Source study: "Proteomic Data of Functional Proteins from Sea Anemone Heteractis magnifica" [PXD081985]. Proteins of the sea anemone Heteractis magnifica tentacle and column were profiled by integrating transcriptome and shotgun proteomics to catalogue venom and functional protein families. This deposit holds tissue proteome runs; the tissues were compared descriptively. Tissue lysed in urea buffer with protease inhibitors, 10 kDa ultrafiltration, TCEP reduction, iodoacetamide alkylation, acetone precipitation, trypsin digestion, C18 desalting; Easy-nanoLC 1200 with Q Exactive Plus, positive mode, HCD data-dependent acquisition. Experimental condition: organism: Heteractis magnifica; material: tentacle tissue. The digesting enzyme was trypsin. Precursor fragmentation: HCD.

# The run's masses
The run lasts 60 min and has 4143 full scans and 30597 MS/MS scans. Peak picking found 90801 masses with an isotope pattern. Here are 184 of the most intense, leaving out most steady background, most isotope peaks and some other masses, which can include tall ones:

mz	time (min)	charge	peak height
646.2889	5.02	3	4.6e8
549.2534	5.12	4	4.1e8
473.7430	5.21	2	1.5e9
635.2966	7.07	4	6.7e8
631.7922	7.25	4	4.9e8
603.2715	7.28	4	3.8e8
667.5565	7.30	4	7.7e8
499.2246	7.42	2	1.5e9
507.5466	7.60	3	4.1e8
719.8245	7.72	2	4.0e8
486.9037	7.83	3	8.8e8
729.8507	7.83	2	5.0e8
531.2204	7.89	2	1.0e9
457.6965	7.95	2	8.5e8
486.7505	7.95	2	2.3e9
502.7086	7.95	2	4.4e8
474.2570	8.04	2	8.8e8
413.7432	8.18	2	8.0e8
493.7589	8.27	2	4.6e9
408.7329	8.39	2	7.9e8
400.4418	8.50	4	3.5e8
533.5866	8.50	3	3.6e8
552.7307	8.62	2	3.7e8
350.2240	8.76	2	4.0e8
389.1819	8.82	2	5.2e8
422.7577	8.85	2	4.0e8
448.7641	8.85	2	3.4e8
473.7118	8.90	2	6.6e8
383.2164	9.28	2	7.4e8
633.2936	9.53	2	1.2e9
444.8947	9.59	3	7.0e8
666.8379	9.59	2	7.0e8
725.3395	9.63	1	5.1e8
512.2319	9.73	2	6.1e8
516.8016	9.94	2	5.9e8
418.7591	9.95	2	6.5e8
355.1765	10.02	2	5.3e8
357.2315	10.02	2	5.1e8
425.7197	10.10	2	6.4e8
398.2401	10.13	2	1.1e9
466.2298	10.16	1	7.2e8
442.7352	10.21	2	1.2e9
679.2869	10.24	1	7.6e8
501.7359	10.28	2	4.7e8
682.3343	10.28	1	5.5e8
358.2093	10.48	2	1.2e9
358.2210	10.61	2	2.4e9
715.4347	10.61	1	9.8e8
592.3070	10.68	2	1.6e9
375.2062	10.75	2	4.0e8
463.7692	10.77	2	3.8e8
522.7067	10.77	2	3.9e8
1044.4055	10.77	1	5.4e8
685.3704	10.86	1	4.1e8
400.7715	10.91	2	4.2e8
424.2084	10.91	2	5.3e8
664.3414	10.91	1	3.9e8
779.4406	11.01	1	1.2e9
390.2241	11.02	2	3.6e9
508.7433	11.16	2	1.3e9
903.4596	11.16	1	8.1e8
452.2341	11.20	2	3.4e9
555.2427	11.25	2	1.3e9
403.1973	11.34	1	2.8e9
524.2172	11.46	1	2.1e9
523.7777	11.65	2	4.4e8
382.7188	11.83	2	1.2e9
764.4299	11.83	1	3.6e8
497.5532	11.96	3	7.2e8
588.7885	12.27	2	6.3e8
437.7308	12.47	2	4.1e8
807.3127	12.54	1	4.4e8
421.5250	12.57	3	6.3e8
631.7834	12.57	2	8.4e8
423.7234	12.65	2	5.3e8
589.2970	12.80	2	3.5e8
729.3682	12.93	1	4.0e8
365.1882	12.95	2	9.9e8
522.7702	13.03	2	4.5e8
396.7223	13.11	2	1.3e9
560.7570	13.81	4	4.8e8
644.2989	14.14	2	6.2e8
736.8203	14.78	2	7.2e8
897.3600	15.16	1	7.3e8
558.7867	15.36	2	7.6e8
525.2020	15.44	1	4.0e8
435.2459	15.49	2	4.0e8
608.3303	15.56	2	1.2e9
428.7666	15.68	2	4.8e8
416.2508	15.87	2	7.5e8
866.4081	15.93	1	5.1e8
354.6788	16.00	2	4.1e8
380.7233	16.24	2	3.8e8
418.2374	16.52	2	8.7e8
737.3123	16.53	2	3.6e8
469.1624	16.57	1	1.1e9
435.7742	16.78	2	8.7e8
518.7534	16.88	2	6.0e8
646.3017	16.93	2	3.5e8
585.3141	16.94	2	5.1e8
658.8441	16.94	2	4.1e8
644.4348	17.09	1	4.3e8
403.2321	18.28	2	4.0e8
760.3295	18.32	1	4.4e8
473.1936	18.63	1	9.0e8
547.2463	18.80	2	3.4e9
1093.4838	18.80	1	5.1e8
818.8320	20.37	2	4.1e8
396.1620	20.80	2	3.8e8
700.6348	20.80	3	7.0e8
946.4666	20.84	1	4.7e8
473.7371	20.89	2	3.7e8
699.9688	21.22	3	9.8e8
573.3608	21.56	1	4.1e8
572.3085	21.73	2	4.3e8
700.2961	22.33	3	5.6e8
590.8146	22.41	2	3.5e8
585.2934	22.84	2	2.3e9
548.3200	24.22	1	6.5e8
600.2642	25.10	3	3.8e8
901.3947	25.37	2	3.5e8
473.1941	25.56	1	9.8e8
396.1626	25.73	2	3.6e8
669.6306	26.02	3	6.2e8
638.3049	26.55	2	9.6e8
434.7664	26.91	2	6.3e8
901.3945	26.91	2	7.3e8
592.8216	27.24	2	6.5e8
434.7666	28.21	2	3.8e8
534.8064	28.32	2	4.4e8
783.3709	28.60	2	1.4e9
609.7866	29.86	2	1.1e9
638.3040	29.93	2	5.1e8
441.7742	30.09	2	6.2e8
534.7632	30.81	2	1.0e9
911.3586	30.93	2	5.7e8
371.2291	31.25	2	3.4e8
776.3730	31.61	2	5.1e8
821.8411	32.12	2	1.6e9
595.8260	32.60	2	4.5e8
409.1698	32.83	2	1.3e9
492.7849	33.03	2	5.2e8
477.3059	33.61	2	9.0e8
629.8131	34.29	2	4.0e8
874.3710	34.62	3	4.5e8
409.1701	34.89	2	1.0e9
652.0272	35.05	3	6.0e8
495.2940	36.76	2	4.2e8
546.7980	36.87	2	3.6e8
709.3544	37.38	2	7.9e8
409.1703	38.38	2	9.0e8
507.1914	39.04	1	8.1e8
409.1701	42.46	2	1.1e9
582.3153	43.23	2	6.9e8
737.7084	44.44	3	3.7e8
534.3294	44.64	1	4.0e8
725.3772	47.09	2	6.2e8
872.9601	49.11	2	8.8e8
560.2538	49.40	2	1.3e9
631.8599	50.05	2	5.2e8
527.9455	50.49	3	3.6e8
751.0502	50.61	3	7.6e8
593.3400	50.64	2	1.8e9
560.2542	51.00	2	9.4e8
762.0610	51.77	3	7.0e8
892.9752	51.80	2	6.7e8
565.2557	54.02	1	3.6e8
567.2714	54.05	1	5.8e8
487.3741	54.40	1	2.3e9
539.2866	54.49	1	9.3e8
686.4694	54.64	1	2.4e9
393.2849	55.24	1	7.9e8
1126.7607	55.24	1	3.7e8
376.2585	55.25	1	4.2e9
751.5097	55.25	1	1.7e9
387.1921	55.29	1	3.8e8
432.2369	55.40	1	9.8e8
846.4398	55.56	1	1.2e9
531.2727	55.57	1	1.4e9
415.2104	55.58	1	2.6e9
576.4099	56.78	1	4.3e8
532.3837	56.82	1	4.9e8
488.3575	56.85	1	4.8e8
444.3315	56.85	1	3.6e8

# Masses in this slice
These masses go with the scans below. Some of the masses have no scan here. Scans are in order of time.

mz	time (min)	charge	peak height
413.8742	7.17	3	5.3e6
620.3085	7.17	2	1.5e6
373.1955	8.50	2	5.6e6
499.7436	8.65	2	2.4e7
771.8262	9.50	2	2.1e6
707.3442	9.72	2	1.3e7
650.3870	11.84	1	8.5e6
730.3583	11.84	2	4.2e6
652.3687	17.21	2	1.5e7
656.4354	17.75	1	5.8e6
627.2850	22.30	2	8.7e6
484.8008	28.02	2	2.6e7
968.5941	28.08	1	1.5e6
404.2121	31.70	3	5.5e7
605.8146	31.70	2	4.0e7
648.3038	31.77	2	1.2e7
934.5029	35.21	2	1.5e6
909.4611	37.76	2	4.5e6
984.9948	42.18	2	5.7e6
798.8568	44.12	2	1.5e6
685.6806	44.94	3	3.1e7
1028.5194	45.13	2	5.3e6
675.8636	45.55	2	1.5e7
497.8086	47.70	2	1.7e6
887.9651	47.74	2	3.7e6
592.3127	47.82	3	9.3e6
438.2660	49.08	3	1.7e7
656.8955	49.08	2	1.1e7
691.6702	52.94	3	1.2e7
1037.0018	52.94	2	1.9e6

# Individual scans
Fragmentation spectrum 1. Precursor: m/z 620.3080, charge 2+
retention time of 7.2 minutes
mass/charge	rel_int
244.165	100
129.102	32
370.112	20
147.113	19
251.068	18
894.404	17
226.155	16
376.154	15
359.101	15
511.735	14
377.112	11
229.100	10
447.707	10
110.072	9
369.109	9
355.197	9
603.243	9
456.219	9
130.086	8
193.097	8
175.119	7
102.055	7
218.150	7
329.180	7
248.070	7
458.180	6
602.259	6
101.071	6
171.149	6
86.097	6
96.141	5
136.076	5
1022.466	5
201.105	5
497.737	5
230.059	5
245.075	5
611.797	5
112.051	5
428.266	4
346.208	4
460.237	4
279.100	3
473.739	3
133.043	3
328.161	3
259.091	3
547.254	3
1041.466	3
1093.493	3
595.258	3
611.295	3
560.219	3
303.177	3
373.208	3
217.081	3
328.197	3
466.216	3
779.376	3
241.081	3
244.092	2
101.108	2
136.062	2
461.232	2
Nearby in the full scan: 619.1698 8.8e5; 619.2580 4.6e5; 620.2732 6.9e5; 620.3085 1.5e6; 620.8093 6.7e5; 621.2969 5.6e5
Candidate: HGRDEIADQAK
How sure: almost certain, 99%
Ion assignments: 86.097: immonium L/I, 101.071: immonium Q, 101.108: immonium K, 102.055: immonium E, 110.072: immonium H, 129.102: y1-H2O+, 130.086: y1-NH3+, 147.113: y1+, 218.150: y2+, 328.197: y3-H2O+, 329.180: y3-NH3+, 346.208: y3+, 447.707: b8++, 461.232: y4+, 466.216: b4+, 511.735: b9++, 547.254: b10++, 595.258: b5+, 611.797: p-NH3++, 779.376: b7+, 894.404: b8+, 1022.466: b9+, 1093.493: b10+

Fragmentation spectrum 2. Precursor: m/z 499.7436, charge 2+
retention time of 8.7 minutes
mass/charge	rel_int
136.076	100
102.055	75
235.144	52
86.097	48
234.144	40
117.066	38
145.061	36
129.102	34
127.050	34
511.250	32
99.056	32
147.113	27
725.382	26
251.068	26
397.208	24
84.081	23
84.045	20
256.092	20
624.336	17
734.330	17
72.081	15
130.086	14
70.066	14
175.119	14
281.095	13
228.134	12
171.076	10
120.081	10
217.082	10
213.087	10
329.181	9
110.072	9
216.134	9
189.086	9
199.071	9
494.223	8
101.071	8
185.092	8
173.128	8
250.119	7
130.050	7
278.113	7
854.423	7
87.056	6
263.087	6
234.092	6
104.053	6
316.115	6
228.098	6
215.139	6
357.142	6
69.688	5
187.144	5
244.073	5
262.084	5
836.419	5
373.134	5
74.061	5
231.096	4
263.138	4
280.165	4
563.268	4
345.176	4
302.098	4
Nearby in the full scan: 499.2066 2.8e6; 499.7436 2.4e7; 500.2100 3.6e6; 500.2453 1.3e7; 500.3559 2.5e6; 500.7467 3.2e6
Candidate: unknown

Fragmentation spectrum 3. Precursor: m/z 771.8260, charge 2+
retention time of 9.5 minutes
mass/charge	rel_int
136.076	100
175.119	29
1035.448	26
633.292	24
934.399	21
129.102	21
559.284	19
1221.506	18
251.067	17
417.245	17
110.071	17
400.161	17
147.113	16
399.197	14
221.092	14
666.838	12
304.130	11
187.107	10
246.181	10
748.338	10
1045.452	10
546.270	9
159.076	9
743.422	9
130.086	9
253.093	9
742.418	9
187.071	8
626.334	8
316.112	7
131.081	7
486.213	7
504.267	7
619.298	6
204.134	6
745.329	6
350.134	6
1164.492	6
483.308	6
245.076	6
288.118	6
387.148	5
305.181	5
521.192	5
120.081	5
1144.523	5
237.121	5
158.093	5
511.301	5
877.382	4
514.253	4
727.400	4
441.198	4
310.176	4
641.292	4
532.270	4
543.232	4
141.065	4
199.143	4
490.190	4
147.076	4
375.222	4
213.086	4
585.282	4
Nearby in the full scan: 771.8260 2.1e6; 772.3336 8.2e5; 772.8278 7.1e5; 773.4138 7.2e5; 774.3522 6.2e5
Candidate: unknown

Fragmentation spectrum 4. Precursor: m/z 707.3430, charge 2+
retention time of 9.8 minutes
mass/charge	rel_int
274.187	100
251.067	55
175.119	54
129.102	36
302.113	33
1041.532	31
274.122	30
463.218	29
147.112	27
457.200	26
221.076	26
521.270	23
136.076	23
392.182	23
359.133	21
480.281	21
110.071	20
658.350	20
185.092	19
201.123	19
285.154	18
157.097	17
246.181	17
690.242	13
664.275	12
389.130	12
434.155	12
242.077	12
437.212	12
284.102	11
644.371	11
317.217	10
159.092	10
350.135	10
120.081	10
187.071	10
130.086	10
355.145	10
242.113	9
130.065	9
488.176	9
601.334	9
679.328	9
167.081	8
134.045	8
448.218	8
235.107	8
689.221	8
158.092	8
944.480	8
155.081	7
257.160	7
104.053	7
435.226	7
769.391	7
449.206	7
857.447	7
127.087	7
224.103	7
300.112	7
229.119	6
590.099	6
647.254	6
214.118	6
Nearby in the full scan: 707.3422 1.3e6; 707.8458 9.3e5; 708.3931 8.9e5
Candidate: MGPSPSAQGPGSNVK
How sure: almost certain, 99%
Ion assignments: 104.053: immonium M, 129.102: y1-H2O+, 130.086: y1-NH3+, 147.112: y1+, 246.181: y2+, 355.145: b4-H2O+, 521.270: y11++, 601.334: y6+, 658.350: y7+, 857.447: y9+, 944.480: y10+, 1041.532: y11+

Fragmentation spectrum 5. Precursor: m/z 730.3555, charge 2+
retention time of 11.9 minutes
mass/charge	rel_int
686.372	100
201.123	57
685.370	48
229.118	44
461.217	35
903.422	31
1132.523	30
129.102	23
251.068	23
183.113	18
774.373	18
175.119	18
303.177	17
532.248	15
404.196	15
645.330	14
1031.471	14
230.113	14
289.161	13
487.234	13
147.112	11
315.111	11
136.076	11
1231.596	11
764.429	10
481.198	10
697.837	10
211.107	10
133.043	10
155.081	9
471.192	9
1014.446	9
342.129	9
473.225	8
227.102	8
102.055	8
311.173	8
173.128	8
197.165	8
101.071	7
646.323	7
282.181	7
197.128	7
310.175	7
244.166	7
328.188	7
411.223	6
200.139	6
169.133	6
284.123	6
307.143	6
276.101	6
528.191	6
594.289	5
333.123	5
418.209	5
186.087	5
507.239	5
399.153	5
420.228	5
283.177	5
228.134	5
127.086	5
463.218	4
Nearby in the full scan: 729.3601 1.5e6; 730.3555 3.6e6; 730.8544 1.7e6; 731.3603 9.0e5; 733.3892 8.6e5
Candidate: EVVTQEEINENR
How sure: almost certain, 99%
Ion assignments: 101.071: immonium Q, 102.055: a1+, 175.119: y1+, 201.123: a2+, 211.107: b2-H2O+, 229.118: b2+, 289.161: y2+, 310.175: b3-H2O+, 328.188: b3+, 411.223: b4-H2O+, 418.209: y3+, 507.239: y8-H2O++, 532.248: y4+, 645.330: y5+, 774.373: y6+, 903.422: y7+, 1014.446: y8-NH3+, 1031.471: y8+, 1132.523: y9+, 1231.596: y10+

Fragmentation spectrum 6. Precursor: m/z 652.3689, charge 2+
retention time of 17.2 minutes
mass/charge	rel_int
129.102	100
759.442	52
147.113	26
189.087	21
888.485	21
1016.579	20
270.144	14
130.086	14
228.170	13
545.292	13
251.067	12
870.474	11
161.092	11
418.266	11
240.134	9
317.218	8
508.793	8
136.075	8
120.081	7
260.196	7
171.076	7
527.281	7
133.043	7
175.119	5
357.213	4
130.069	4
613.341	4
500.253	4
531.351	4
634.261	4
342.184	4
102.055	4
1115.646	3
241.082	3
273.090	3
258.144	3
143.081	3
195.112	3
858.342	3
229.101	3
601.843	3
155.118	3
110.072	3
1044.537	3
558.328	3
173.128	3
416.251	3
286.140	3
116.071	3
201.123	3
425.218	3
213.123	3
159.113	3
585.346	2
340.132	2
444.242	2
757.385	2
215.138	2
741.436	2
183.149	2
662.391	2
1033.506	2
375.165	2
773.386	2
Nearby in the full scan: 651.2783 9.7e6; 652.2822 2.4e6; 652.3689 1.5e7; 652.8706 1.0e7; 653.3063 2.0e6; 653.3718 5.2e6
Candidate: TSVKEPMLTGIK
How sure: almost certain, 99%
Ion assignments: 102.055: immonium E, 129.102: y1-H2O+, 130.086: y1-NH3+, 147.113: y1+, 161.092: a2+, 171.076: b2-H2O+, 189.087: b2+, 215.138: int. LT, 228.170: int. VK, 229.101: int. PM, 240.134: int. KE-H2O, 258.144: int. KE, 260.196: y2+, 270.144: b3-H2O+, 317.218: y3+, 342.184: int. PML, 357.213: int. VKE, 416.251: b4+, 418.266: y4+, 444.242: int. SVKE, 500.253: int. PMLTG, 508.793: y9++, 527.281: b5-H2O+, 531.351: y5+, 545.292: b5+, 558.328: y10++, 601.843: y11++, 613.341: int. PMLTGI, 662.391: y6+, 741.436: y7-H2O+, 759.442: y7+, 773.386: b7+, 870.474: y8-H2O+, 888.485: y8+, 1016.579: y9+, 1044.537: b10+, 1115.646: y10+

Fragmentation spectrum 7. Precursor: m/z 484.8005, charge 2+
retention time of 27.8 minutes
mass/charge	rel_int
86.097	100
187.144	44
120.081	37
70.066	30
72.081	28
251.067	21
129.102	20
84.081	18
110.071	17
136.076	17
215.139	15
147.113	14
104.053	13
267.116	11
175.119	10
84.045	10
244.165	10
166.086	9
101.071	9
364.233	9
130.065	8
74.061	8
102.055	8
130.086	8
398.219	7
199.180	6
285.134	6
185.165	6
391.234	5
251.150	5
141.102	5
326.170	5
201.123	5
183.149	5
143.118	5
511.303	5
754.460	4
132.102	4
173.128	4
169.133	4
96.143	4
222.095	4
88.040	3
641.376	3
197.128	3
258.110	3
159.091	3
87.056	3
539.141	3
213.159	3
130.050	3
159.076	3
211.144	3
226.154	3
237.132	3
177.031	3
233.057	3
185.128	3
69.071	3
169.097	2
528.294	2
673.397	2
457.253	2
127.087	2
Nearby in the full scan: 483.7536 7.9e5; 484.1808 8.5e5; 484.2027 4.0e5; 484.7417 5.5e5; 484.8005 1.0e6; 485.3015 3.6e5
Candidate: TLILHFPK
How sure: almost certain, 99%
Ion assignments: 70.066: immonium P, 74.061: a1+, 84.081: immonium K-NH3, 86.097: immonium L/I, 110.071: immonium H, 120.081: immonium F, 129.102: y1-H2O+, 130.086: y1-NH3+, 147.113: y1+, 187.144: a2+, 197.128: b2-H2O+, 215.139: b2+, 226.154: y2-H2O+, 244.165: y2+, 251.150: int. LH, 285.134: int. HF, 364.233: int. ILH, 391.234: y3+, 398.219: int. LHF, 511.303: int. ILHF, 528.294: y4+, 641.376: y5+, 754.460: y6+

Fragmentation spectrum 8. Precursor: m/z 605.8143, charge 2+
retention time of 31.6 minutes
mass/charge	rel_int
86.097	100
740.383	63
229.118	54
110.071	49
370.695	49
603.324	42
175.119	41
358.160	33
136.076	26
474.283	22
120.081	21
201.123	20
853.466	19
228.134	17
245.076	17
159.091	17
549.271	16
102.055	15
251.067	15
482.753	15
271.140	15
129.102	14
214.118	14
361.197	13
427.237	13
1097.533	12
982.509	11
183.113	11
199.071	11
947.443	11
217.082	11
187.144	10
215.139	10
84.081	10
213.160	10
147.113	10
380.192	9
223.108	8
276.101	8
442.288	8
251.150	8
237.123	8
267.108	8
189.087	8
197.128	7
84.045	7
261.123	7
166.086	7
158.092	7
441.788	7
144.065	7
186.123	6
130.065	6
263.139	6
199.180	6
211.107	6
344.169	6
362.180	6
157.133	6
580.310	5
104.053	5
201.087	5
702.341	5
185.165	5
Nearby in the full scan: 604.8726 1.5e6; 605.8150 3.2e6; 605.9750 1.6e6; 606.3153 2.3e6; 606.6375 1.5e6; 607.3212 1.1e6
Candidate: LDELHELWR
How sure: almost certain, 99%
Ion assignments: 84.045: immonium E-H2O, 86.097: immonium L/I, 102.055: immonium E, 110.071: immonium H, 158.092: y1-NH3+, 159.091: immonium W, 175.119: y1+, 201.123: a2+, 211.107: b2-H2O+, 217.082: int. DE-CO, 229.118: b2+, 245.076: int. DE, 251.150: int. LH, 267.108: int. HE, 344.169: y2-NH3+, 358.160: b3+, 361.197: y2+, 362.180: y5-NH3++, 370.695: y5++, 380.192: int. ELH, 427.237: y6++, 474.283: y3+, 482.753: y7-H2O++, 549.271: y8++, 603.324: y4+, 740.383: y5+, 853.466: y6+, 982.509: y7+, 1097.533: y8+

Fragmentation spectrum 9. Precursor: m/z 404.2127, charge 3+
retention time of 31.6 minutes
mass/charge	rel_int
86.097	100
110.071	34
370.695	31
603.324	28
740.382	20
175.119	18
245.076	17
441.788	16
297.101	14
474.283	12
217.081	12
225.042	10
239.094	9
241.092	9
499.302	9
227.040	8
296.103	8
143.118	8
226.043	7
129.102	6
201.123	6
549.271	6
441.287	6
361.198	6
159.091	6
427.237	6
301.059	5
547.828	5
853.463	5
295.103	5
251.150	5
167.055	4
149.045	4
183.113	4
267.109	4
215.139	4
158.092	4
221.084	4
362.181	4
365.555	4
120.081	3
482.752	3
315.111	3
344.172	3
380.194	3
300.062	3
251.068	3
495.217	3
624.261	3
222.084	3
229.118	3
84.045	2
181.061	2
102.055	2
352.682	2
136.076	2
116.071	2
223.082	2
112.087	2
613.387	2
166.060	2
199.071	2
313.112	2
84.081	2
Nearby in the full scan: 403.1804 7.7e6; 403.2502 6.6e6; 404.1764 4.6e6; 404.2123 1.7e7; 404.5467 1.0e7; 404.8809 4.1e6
Same neutral mass as scan 8, at another charge and at about the same time. The peaks in common include that scan's y2+, y3+, y4+, y5+, y5++, y6+, y6++ and y8++.
Candidate: LDELHELWR
How sure: almost certain, 99%
Ion assignments: 84.045: immonium E-H2O, 86.097: immonium L/I, 102.055: immonium E, 110.071: immonium H, 112.087: immonium R-NH3, 158.092: y1-NH3+, 159.091: immonium W, 175.119: y1+, 201.123: a2+, 217.081: int. DE-CO, 229.118: b2+, 245.076: int. DE, 251.150: int. LH, 267.109: int. HE, 344.172: y2-NH3+, 361.198: y2+, 362.181: y5-NH3++, 370.695: y5++, 380.194: int. ELH, 427.237: y6++, 474.283: y3+, 482.752: y7-H2O++, 495.217: int. DELH, 549.271: y8++, 603.324: y4+, 740.382: y5+, 853.463: y6+

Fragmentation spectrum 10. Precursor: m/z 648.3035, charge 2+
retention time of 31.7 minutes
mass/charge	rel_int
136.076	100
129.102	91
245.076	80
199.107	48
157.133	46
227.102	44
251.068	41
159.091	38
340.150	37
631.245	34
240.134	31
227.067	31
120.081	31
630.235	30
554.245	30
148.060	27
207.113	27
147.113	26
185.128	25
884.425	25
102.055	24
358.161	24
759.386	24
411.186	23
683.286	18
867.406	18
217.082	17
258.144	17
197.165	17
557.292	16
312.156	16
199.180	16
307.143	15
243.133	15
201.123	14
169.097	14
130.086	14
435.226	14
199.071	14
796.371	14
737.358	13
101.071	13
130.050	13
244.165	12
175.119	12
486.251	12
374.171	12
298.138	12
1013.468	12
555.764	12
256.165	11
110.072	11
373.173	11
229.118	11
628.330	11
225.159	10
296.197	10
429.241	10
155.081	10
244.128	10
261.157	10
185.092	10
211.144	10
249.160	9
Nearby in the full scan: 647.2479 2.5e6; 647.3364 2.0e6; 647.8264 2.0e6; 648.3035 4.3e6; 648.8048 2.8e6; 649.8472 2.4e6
Candidate: EDLAALEKDYE
How sure: almost certain, 99%
Ion assignments: 102.055: a1+, 130.050: y1-H2O+, 136.076: immonium Y, 148.060: y1+, 217.082: a2+, 227.067: b2-H2O+, 245.076: b2+, 256.165: int. LAA, 340.150: b3-H2O+, 358.161: b3+, 373.173: int. EKD, 411.186: b4-H2O+, 486.251: int. LEKD, 554.245: y4+, 683.286: y5+, 796.371: y6+, 867.406: y7+

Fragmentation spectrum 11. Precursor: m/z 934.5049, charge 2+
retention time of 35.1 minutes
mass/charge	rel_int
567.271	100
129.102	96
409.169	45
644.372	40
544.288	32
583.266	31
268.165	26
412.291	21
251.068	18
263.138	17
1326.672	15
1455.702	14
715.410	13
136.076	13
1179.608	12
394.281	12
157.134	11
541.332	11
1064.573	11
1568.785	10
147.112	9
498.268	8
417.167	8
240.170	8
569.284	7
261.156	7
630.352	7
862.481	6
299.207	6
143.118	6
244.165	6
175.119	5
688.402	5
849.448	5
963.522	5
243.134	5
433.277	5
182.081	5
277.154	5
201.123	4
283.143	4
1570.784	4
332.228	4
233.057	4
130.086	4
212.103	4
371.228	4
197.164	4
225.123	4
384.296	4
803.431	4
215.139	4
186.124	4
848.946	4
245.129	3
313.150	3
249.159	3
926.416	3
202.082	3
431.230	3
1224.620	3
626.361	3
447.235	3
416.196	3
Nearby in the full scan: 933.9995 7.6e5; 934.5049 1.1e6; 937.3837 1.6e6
Candidate: GLKLEFDTTFAPNTGKK at M+1
How sure: almost certain, 99%
Ion assignments: 129.102: y1-H2O+, 130.086: y1-NH3+, 143.118: a2+, 147.112: y1+, 299.207: b3+, 313.150: int. PNT, 332.228: y3+, 371.228: int. KLE, 384.296: a4+, 394.281: b4-H2O+, 412.291: b4+, 433.277: y4+, 498.268: int. PNTGK, 541.332: b5+, 626.361: y6-H2O+, 644.372: y6+, 688.402: b6+, 715.410: y7+, 803.431: b7+, 848.946: y15++, 849.448: y15++ isotope, 862.481: y8+, 963.522: y9+, 1064.573: y10+, 1179.608: y11+, 1326.672: y12+, 1455.702: y13+, 1568.785: y14+

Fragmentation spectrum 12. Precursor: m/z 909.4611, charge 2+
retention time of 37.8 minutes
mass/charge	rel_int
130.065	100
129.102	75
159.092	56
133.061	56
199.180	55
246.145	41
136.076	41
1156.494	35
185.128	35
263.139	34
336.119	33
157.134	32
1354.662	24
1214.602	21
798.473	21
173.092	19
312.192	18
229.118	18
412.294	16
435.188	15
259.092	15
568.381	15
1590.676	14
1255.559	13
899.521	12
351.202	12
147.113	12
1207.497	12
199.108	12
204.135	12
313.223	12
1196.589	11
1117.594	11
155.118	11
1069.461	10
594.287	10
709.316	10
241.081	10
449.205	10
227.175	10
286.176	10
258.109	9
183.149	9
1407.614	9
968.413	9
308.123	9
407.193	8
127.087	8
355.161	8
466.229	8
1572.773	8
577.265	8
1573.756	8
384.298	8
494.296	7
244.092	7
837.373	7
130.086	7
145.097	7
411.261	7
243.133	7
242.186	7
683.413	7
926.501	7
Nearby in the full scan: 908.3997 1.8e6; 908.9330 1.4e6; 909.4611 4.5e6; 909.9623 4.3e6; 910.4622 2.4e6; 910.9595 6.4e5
Candidate: KIAVGVDNESGGSWTALN
How sure: almost certain, 99%
Ion assignments: 133.061: y1+, 159.092: immonium W, 229.118: y2-NH3+, 242.186: b2+, 246.145: y2+, 286.176: int. TAL, 313.223: b3+, 384.298: a4+, 412.294: b4+, 568.381: b6+, 683.413: b7+, 926.501: b9+, 1196.589: b13-H2O+, 1214.602: b13+, 1572.773: b16+

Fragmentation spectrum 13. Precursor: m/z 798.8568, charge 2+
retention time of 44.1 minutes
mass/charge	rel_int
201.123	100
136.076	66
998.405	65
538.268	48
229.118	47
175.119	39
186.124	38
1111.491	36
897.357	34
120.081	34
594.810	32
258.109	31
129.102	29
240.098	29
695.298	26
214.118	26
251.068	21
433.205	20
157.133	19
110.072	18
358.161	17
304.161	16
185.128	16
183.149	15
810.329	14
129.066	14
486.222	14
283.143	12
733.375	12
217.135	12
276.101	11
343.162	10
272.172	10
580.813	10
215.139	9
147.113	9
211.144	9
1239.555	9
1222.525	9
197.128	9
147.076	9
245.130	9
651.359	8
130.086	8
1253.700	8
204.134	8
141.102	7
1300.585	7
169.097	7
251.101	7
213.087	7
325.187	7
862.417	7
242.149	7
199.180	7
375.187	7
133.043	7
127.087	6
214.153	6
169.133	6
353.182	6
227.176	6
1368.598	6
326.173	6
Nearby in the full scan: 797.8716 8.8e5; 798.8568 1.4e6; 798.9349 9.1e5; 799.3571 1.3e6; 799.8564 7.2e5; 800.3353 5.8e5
Candidate: DIEQLTSDFDEER
How sure: almost certain, 99%
Ion assignments: 120.081: immonium F, 175.119: y1+, 197.128: int. LT-H2O, 201.123: a2+, 214.153: int. QL-CO, 215.139: int. LT, 229.118: b2+, 240.098: int. EQ-H2O, 242.149: int. QL, 258.109: int. EQ, 304.161: y2+, 358.161: b3+, 433.205: y3+, 486.222: b4+, 695.298: y5+, 810.329: y6+, 897.357: y7+, 998.405: y8+, 1111.491: y9+, 1222.525: y10-NH3+, 1239.555: y10+, 1368.598: y11+

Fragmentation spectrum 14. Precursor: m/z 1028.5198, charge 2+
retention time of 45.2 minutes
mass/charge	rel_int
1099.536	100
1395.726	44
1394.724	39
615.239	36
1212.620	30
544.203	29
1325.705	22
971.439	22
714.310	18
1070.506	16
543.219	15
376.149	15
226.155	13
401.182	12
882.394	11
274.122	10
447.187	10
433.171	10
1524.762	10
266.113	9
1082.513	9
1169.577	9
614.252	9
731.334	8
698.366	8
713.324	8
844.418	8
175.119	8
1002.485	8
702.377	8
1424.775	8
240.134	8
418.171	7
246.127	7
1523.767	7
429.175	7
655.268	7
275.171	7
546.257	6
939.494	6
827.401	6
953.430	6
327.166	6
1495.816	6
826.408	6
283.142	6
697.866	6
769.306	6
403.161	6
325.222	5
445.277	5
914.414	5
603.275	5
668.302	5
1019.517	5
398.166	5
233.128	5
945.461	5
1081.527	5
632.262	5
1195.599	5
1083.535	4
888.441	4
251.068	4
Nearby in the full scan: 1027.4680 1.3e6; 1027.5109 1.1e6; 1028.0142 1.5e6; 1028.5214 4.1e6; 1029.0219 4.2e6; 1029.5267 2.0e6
Candidate: GSIC[+57.0215]LEPKVVGPC[+57.0215]TAYFR at M+2
How sure: highly likely, 90%
Ion assignments: 175.119: y1+, 240.134: b3-H2O+, 418.171: b4+, 697.866: y12++, 698.366: y12++ isotope, 914.414: y7+, 953.430: y8-H2O+, 971.439: y8+, 1070.506: y9+, 1169.577: y10+, 1394.724: y12+, 1395.726: y12+ isotope, 1523.767: y13+, 1524.762: y13+ isotope

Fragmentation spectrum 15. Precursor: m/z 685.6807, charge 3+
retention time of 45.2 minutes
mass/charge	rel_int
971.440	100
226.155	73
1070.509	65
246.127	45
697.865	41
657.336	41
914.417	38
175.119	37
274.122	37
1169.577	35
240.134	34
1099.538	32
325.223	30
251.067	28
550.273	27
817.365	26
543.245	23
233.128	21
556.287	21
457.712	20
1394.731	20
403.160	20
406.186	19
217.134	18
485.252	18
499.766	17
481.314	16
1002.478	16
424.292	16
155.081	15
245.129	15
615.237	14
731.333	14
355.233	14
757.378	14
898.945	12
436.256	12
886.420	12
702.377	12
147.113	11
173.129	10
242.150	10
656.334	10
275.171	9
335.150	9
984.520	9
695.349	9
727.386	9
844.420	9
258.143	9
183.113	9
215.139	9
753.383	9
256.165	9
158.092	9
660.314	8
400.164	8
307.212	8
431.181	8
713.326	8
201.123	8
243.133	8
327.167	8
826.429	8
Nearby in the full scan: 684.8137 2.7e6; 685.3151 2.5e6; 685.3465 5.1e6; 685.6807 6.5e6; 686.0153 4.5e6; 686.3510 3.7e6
Candidate: GSIC[+57.0215]LEPKVVGPC[+57.0215]TAYFR at M+1
How sure: almost certain, 99%
Ion assignments: 155.081: int. GP, 158.092: y1-NH3+, 173.129: int. SI-CO, 175.119: y1+, 183.113: int. SI-H2O, 201.123: int. SI, 215.139: int. LE-CO, 226.155: int. PK, 240.134: b3-H2O+, 243.133: int. LE, 246.127: int. IC[+57.0215]-CO, 256.165: int. VVG, 258.143: b3+, 274.122: int. IC[+57.0215], 325.223: int. PKV, 400.164: b4-H2O+, 424.292: int. PKVV, 457.712: y7++, 481.314: int. PKVVG, 485.252: y3+, 556.287: y4+, 657.336: y5+, 697.865: y12++, 753.383: y13-H2O++, 817.365: y6+, 898.945: y15++, 914.417: y7+, 971.440: y8+, 984.520: b9+, 1070.509: y9+, 1169.577: y10+, 1394.731: y12+

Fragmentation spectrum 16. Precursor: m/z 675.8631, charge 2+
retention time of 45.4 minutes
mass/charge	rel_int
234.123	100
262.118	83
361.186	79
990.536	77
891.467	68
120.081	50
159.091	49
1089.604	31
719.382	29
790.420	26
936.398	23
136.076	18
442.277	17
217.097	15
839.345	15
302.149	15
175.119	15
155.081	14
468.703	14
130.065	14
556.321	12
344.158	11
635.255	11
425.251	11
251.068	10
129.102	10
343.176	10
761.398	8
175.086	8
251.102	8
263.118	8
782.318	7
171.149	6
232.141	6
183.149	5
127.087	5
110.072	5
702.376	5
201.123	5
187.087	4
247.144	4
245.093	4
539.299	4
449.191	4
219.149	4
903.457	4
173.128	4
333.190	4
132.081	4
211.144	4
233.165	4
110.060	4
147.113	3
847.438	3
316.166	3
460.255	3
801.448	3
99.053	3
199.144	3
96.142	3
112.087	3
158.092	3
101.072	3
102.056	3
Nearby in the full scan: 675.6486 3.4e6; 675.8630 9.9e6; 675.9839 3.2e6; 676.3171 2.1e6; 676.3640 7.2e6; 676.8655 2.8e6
Candidate: NFVVTAYNPLGR
How sure: almost certain, 99%
Ion assignments: 112.087: immonium R-NH3, 120.081: immonium F, 136.076: immonium Y, 158.092: y1-NH3+, 171.149: int. VV-CO, 173.128: int. VT-CO, 175.119: y1+, 183.149: int. PL-CO, 199.144: int. VV, 201.123: int. VT, 211.144: int. PL, 219.149: int. FV-CO, 232.141: y2+, 234.123: a2+, 245.093: b2-NH3+, 247.144: int. FV, 262.118: b2+, 333.190: a3+, 343.176: b3-H2O+, 344.158: b3-NH3+, 361.186: b3+, 425.251: y4-NH3+, 442.277: y4+, 460.255: b4+, 556.321: y5+, 719.382: y6+, 790.420: y7+, 891.467: y8+, 990.536: y9+, 1089.604: y10+

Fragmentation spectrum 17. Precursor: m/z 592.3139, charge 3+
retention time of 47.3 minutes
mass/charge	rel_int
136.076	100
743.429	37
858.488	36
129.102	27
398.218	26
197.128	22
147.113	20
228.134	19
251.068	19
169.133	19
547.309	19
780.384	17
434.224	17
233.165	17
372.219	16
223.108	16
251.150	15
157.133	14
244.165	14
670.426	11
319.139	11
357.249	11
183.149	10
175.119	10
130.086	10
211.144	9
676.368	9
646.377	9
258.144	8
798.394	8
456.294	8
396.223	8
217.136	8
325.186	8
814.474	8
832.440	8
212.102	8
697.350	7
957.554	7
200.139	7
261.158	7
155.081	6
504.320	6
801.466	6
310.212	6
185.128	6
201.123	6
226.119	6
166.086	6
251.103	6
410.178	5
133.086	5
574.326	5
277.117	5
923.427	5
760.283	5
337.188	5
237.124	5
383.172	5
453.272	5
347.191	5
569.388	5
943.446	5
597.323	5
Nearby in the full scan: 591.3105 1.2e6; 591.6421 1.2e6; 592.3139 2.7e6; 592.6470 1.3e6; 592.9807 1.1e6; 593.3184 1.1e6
Candidate: IHFPMATYAPVISAEK
How sure: almost certain, 99%
Ion assignments: 129.102: y1-H2O+, 130.086: y1-NH3+, 136.076: immonium Y, 147.113: y1+, 169.133: int. PV-CO, 197.128: int. PV, 201.123: int. IS, 251.150: b2+, 258.144: y2-H2O+, 310.212: int. PVI, 347.191: y3+, 372.219: y7++, 398.218: b3+, 434.224: y4+, 547.309: y5+, 597.323: int. PVISAE, 646.377: y6+, 697.350: b6+, 743.429: y7+, 780.384: b7-H2O+, 798.394: b7+, 814.474: y8+, 943.446: b8-H2O+

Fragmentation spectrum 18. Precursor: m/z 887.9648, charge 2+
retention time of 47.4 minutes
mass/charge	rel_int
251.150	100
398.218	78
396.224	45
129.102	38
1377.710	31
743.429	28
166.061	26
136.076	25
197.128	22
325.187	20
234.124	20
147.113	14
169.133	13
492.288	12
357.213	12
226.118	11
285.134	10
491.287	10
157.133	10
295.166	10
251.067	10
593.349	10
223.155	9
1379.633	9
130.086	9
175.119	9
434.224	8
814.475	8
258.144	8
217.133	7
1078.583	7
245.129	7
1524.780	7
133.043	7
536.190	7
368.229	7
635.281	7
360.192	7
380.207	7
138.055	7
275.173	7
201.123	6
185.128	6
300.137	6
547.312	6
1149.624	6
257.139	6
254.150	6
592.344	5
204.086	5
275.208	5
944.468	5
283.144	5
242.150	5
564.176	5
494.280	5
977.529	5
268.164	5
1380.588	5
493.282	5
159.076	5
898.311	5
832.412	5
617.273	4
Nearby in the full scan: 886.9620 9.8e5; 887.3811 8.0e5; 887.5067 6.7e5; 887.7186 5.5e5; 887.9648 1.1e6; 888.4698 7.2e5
The same neutral mass as scan 17, in a different charge state and at about the same time. Shared peaks include that scan's b2+, b3+, y1+, y4+, y5+, y7+ and y8+.
Candidate: IHFPMATYAPVISAEK
How sure: almost certain, 99%
Ion assignments: 129.102: y1-H2O+, 130.086: y1-NH3+, 136.076: immonium Y, 147.113: y1+, 159.076: int. SA, 169.133: int. PV-CO, 197.128: int. PV, 201.123: int. IS, 217.133: int. FP-CO, 223.155: a2+, 245.129: int. FP, 251.150: b2+, 257.139: int. HF-CO, 258.144: y2-H2O+, 268.164: int. APV, 285.134: int. HF, 300.137: int. PMA, 380.207: b3-H2O+, 398.218: b3+, 434.224: y4+, 547.312: y5+, 743.429: y7+, 814.475: y8+, 977.529: y9+, 1078.583: y10+, 1149.624: y11+, 1377.710: y13+, 1524.780: y14+

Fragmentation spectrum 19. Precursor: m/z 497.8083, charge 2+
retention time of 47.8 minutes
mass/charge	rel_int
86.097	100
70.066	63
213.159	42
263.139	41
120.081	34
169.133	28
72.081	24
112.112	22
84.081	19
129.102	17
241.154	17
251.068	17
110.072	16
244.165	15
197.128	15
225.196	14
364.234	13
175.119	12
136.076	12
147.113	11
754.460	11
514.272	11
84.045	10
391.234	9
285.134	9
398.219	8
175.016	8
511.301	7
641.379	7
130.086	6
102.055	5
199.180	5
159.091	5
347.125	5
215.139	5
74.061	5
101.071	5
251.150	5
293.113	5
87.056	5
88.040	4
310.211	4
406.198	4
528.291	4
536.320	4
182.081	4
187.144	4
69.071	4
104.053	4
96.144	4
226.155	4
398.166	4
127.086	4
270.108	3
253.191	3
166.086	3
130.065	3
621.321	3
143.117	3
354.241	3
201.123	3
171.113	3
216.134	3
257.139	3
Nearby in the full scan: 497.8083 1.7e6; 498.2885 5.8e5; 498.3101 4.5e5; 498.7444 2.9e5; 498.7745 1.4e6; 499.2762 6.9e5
Relative to scan 7, the neutral mass is about 26.02 Da heavier. Recurring here: scan 7's y1+, y2+, y3+, y4+, y5+ and y6+. Shifted by that mass: that scan's b2+ to 241.154.
Candidate: [+26.0157]-TLILHFPK
How sure: about even, 60%
Ion assignments: 70.066: immonium P, 74.061: immonium T, 84.081: immonium K-NH3, 86.097: immonium L/I, 110.072: immonium H, 120.081: immonium F, 129.102: y1-H2O+, 130.086: y1-NH3+, 147.113: y1+, 213.159: a2+, 226.155: y2-H2O+, 241.154: b2+, 244.165: y2+, 251.150: int. LH, 257.139: int. HF-CO, 285.134: int. HF, 354.241: b3+, 364.234: int. ILH, 391.234: y3+, 398.219: int. LHF, 511.301: int. ILHF, 528.291: y4+, 641.379: y5+, 754.460: y6+

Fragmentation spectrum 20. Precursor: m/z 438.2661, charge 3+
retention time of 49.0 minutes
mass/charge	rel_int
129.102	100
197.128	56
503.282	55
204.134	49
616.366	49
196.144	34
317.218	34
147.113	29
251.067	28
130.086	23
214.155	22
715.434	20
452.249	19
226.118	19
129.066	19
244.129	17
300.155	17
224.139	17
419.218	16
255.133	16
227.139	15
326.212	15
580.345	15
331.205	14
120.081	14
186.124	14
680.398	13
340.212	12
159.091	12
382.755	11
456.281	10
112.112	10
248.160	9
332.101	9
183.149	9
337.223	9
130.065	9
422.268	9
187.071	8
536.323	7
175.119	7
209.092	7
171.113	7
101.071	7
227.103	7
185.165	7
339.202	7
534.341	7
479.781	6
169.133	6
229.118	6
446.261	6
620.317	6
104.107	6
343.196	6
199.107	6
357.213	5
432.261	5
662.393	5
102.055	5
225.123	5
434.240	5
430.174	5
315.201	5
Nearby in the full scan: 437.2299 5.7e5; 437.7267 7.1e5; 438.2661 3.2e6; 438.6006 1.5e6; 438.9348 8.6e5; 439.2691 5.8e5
Candidate: QILDKVLGELGK
How sure: almost certain, 99%
Ion assignments: 101.071: a1+, 102.055: immonium E, 129.102: y1-H2O+, 130.086: y1-NH3+, 147.113: y1+, 171.113: int. LG, 186.124: y2-H2O+, 187.071: int. GE, 204.134: y2+, 214.155: a2+, 224.139: b2-H2O+, 225.123: b2-NH3+, 229.118: int. LD, 244.129: int. DK, 300.155: int. LGE, 317.218: y3+, 337.223: b3-H2O+, 340.212: b6-H2O++, 343.196: int. DKV, 357.213: int. LDK, 422.268: y8++, 432.261: p-H2O+++, 446.261: y4+, 452.249: b4-H2O+, 456.281: int. LDKV, 479.781: y9++, 503.282: y5+, 536.323: y10++, 580.345: b5-H2O+, 616.366: y6+, 680.398: b6-NH3+, 715.434: y7+

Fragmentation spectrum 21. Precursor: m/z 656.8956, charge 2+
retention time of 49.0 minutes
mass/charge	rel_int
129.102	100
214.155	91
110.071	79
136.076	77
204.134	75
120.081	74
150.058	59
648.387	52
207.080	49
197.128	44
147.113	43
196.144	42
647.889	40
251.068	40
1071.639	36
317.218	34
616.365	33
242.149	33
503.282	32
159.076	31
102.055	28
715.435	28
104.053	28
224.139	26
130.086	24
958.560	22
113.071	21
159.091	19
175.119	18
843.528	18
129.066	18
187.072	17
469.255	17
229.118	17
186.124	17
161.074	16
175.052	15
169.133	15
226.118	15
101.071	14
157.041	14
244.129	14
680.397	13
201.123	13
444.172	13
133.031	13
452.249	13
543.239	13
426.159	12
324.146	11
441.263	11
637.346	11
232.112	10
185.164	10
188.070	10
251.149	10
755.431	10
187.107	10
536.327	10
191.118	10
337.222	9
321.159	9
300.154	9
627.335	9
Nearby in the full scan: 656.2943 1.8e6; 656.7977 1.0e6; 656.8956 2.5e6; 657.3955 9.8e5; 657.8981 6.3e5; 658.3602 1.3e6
Same neutral mass as scan 20, at another charge and at about the same time. Shared peaks include scan 20's y1+, y2+, y3+, y5+, y6+, y7+ and y10++.
Candidate: QILDKVLGELGK
How sure: almost certain, 99%
Ion assignments: 101.071: a1+, 102.055: immonium E, 129.102: y1-H2O+, 130.086: y1-NH3+, 147.113: y1+, 186.124: y2-H2O+, 187.107: y2-NH3+, 204.134: y2+, 214.155: a2+, 224.139: b2-H2O+, 242.149: b2+, 300.154: int. LGE, 317.218: y3+, 337.222: b3-H2O+, 452.249: b4-H2O+, 503.282: y5+, 536.327: y10++, 616.365: y6+, 647.889: p-H2O++, 648.387: p-NH3++, 680.397: b6-NH3+, 715.435: y7+, 843.528: y8+, 958.560: y9+, 1071.639: y10+

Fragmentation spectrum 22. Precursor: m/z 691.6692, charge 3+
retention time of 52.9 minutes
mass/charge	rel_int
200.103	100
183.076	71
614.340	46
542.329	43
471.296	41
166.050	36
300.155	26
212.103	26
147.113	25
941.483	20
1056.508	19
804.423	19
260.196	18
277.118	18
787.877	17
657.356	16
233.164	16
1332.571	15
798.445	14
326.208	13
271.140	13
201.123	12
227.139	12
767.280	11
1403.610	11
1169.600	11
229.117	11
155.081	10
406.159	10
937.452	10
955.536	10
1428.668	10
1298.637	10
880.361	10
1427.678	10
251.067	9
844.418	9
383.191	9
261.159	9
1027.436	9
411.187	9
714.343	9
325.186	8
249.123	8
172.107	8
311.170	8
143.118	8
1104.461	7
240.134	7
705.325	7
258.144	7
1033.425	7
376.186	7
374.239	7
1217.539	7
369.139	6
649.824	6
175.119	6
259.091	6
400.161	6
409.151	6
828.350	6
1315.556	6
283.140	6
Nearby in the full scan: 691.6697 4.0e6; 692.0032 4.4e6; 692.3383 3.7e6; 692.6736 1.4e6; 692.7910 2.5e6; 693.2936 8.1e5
Candidate: AQADLFEELDHFDAPNIK
How sure: almost certain, 99%
Ion assignments: 147.113: y1+, 172.107: a2+, 183.076: b2-NH3+, 200.103: b2+, 201.123: int. DL-CO, 212.103: int. PN, 229.117: int. DL, 233.164: int. LF-CO, 249.123: int. FE-CO, 259.091: int. EE, 260.196: y2+, 261.159: int. LF, 271.140: b3+, 277.118: int. FE, 283.140: int. APN, 300.155: int. ADL, 325.186: int. PNI, 369.139: b4-NH3+, 374.239: y3+, 376.186: int. DLF, 400.161: int. DHF, 406.159: int. FEE, 471.296: y4+, 542.329: y5+, 649.824: y11++, 657.356: y6+, 714.343: y12++, 787.877: y13++, 804.423: y7+, 844.418: y14++, 937.452: y16++, 941.483: y8+, 1056.508: y9+, 1169.600: y10+, 1298.637: y11+, 1427.678: y12+

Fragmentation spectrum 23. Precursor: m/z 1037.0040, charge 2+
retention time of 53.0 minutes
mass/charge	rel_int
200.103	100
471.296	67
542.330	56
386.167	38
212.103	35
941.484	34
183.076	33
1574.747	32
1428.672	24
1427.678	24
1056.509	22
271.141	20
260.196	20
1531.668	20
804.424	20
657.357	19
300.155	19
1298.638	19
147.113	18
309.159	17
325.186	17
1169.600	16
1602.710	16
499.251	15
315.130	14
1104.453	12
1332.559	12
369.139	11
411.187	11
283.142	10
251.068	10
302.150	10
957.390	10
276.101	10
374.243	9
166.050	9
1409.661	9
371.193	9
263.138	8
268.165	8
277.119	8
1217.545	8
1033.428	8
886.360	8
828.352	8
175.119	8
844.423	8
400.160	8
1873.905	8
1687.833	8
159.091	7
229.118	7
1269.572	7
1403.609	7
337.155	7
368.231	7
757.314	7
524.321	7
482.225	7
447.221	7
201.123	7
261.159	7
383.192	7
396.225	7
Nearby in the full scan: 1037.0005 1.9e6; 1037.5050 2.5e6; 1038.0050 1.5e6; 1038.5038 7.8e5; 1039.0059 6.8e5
Same neutral mass as scan 22, in a different charge state and at about the same time. Shared peaks include scan 22's y6+, y7+, y8+, y9+, y10+, y11+, y12+ and y14++.
Candidate: AQADLFEELDHFDAPNIK
How sure: almost certain, 99%
Ion assignments: 147.113: y1+, 183.076: b2-NH3+, 200.103: b2+, 201.123: int. DL-CO, 212.103: int. PN, 229.118: int. DL, 260.196: y2+, 261.159: int. LF, 271.141: b3+, 277.119: int. FE, 283.142: int. APN, 300.155: int. ADL, 315.130: int. QAD, 325.186: int. PNI, 369.139: b4-NH3+, 374.243: y3+, 386.167: b4+, 396.225: int. APNI, 400.160: int. DHF, 447.221: int. ADLF, 471.296: y4+, 482.225: b5-NH3+, 499.251: b5+, 542.330: y5+, 657.357: y6+, 804.424: y7+, 844.423: y14++, 941.484: y8+, 1056.509: y9+, 1169.600: y10+, 1269.572: b11+, 1298.638: y11+, 1409.661: y12-H2O+, 1427.678: y12+, 1428.672: y12+ isotope, 1531.668: b13+, 1574.747: y13+, 1602.710: b14+, 1687.833: y14+, 1873.905: y16+

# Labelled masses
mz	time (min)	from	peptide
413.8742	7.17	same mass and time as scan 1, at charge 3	HGRDEIADQAK
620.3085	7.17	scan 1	HGRDEIADQAK
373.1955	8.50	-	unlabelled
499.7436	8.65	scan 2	unlabelled
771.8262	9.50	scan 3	unlabelled
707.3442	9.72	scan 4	MGPSPSAQGPGSNVK
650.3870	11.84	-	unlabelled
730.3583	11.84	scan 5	EVVTQEEINENR
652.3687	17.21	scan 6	TSVKEPMLTGIK
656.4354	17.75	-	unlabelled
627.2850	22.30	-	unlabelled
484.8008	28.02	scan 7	TLILHFPK
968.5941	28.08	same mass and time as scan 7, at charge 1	TLILHFPK
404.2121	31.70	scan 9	LDELHELWR
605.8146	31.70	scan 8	LDELHELWR
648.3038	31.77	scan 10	EDLAALEKDYE
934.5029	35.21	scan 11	GLKLEFDTTFAPNTGKK at M+1
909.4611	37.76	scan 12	KIAVGVDNESGGSWTALN
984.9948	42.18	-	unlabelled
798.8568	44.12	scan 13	DIEQLTSDFDEER
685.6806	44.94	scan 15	GSIC[+57.0215]LEPKVVGPC[+57.0215]TAYFR at M+1
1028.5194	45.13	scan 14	GSIC[+57.0215]LEPKVVGPC[+57.0215]TAYFR at M+2
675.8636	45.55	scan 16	NFVVTAYNPLGR
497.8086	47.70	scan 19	[+26.0157]-TLILHFPK (uncertain)
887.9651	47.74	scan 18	IHFPMATYAPVISAEK
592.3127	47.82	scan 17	IHFPMATYAPVISAEK
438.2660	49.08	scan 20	QILDKVLGELGK
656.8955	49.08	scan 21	QILDKVLGELGK
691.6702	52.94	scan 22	AQADLFEELDHFDAPNIK
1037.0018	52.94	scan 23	AQADLFEELDHFDAPNIK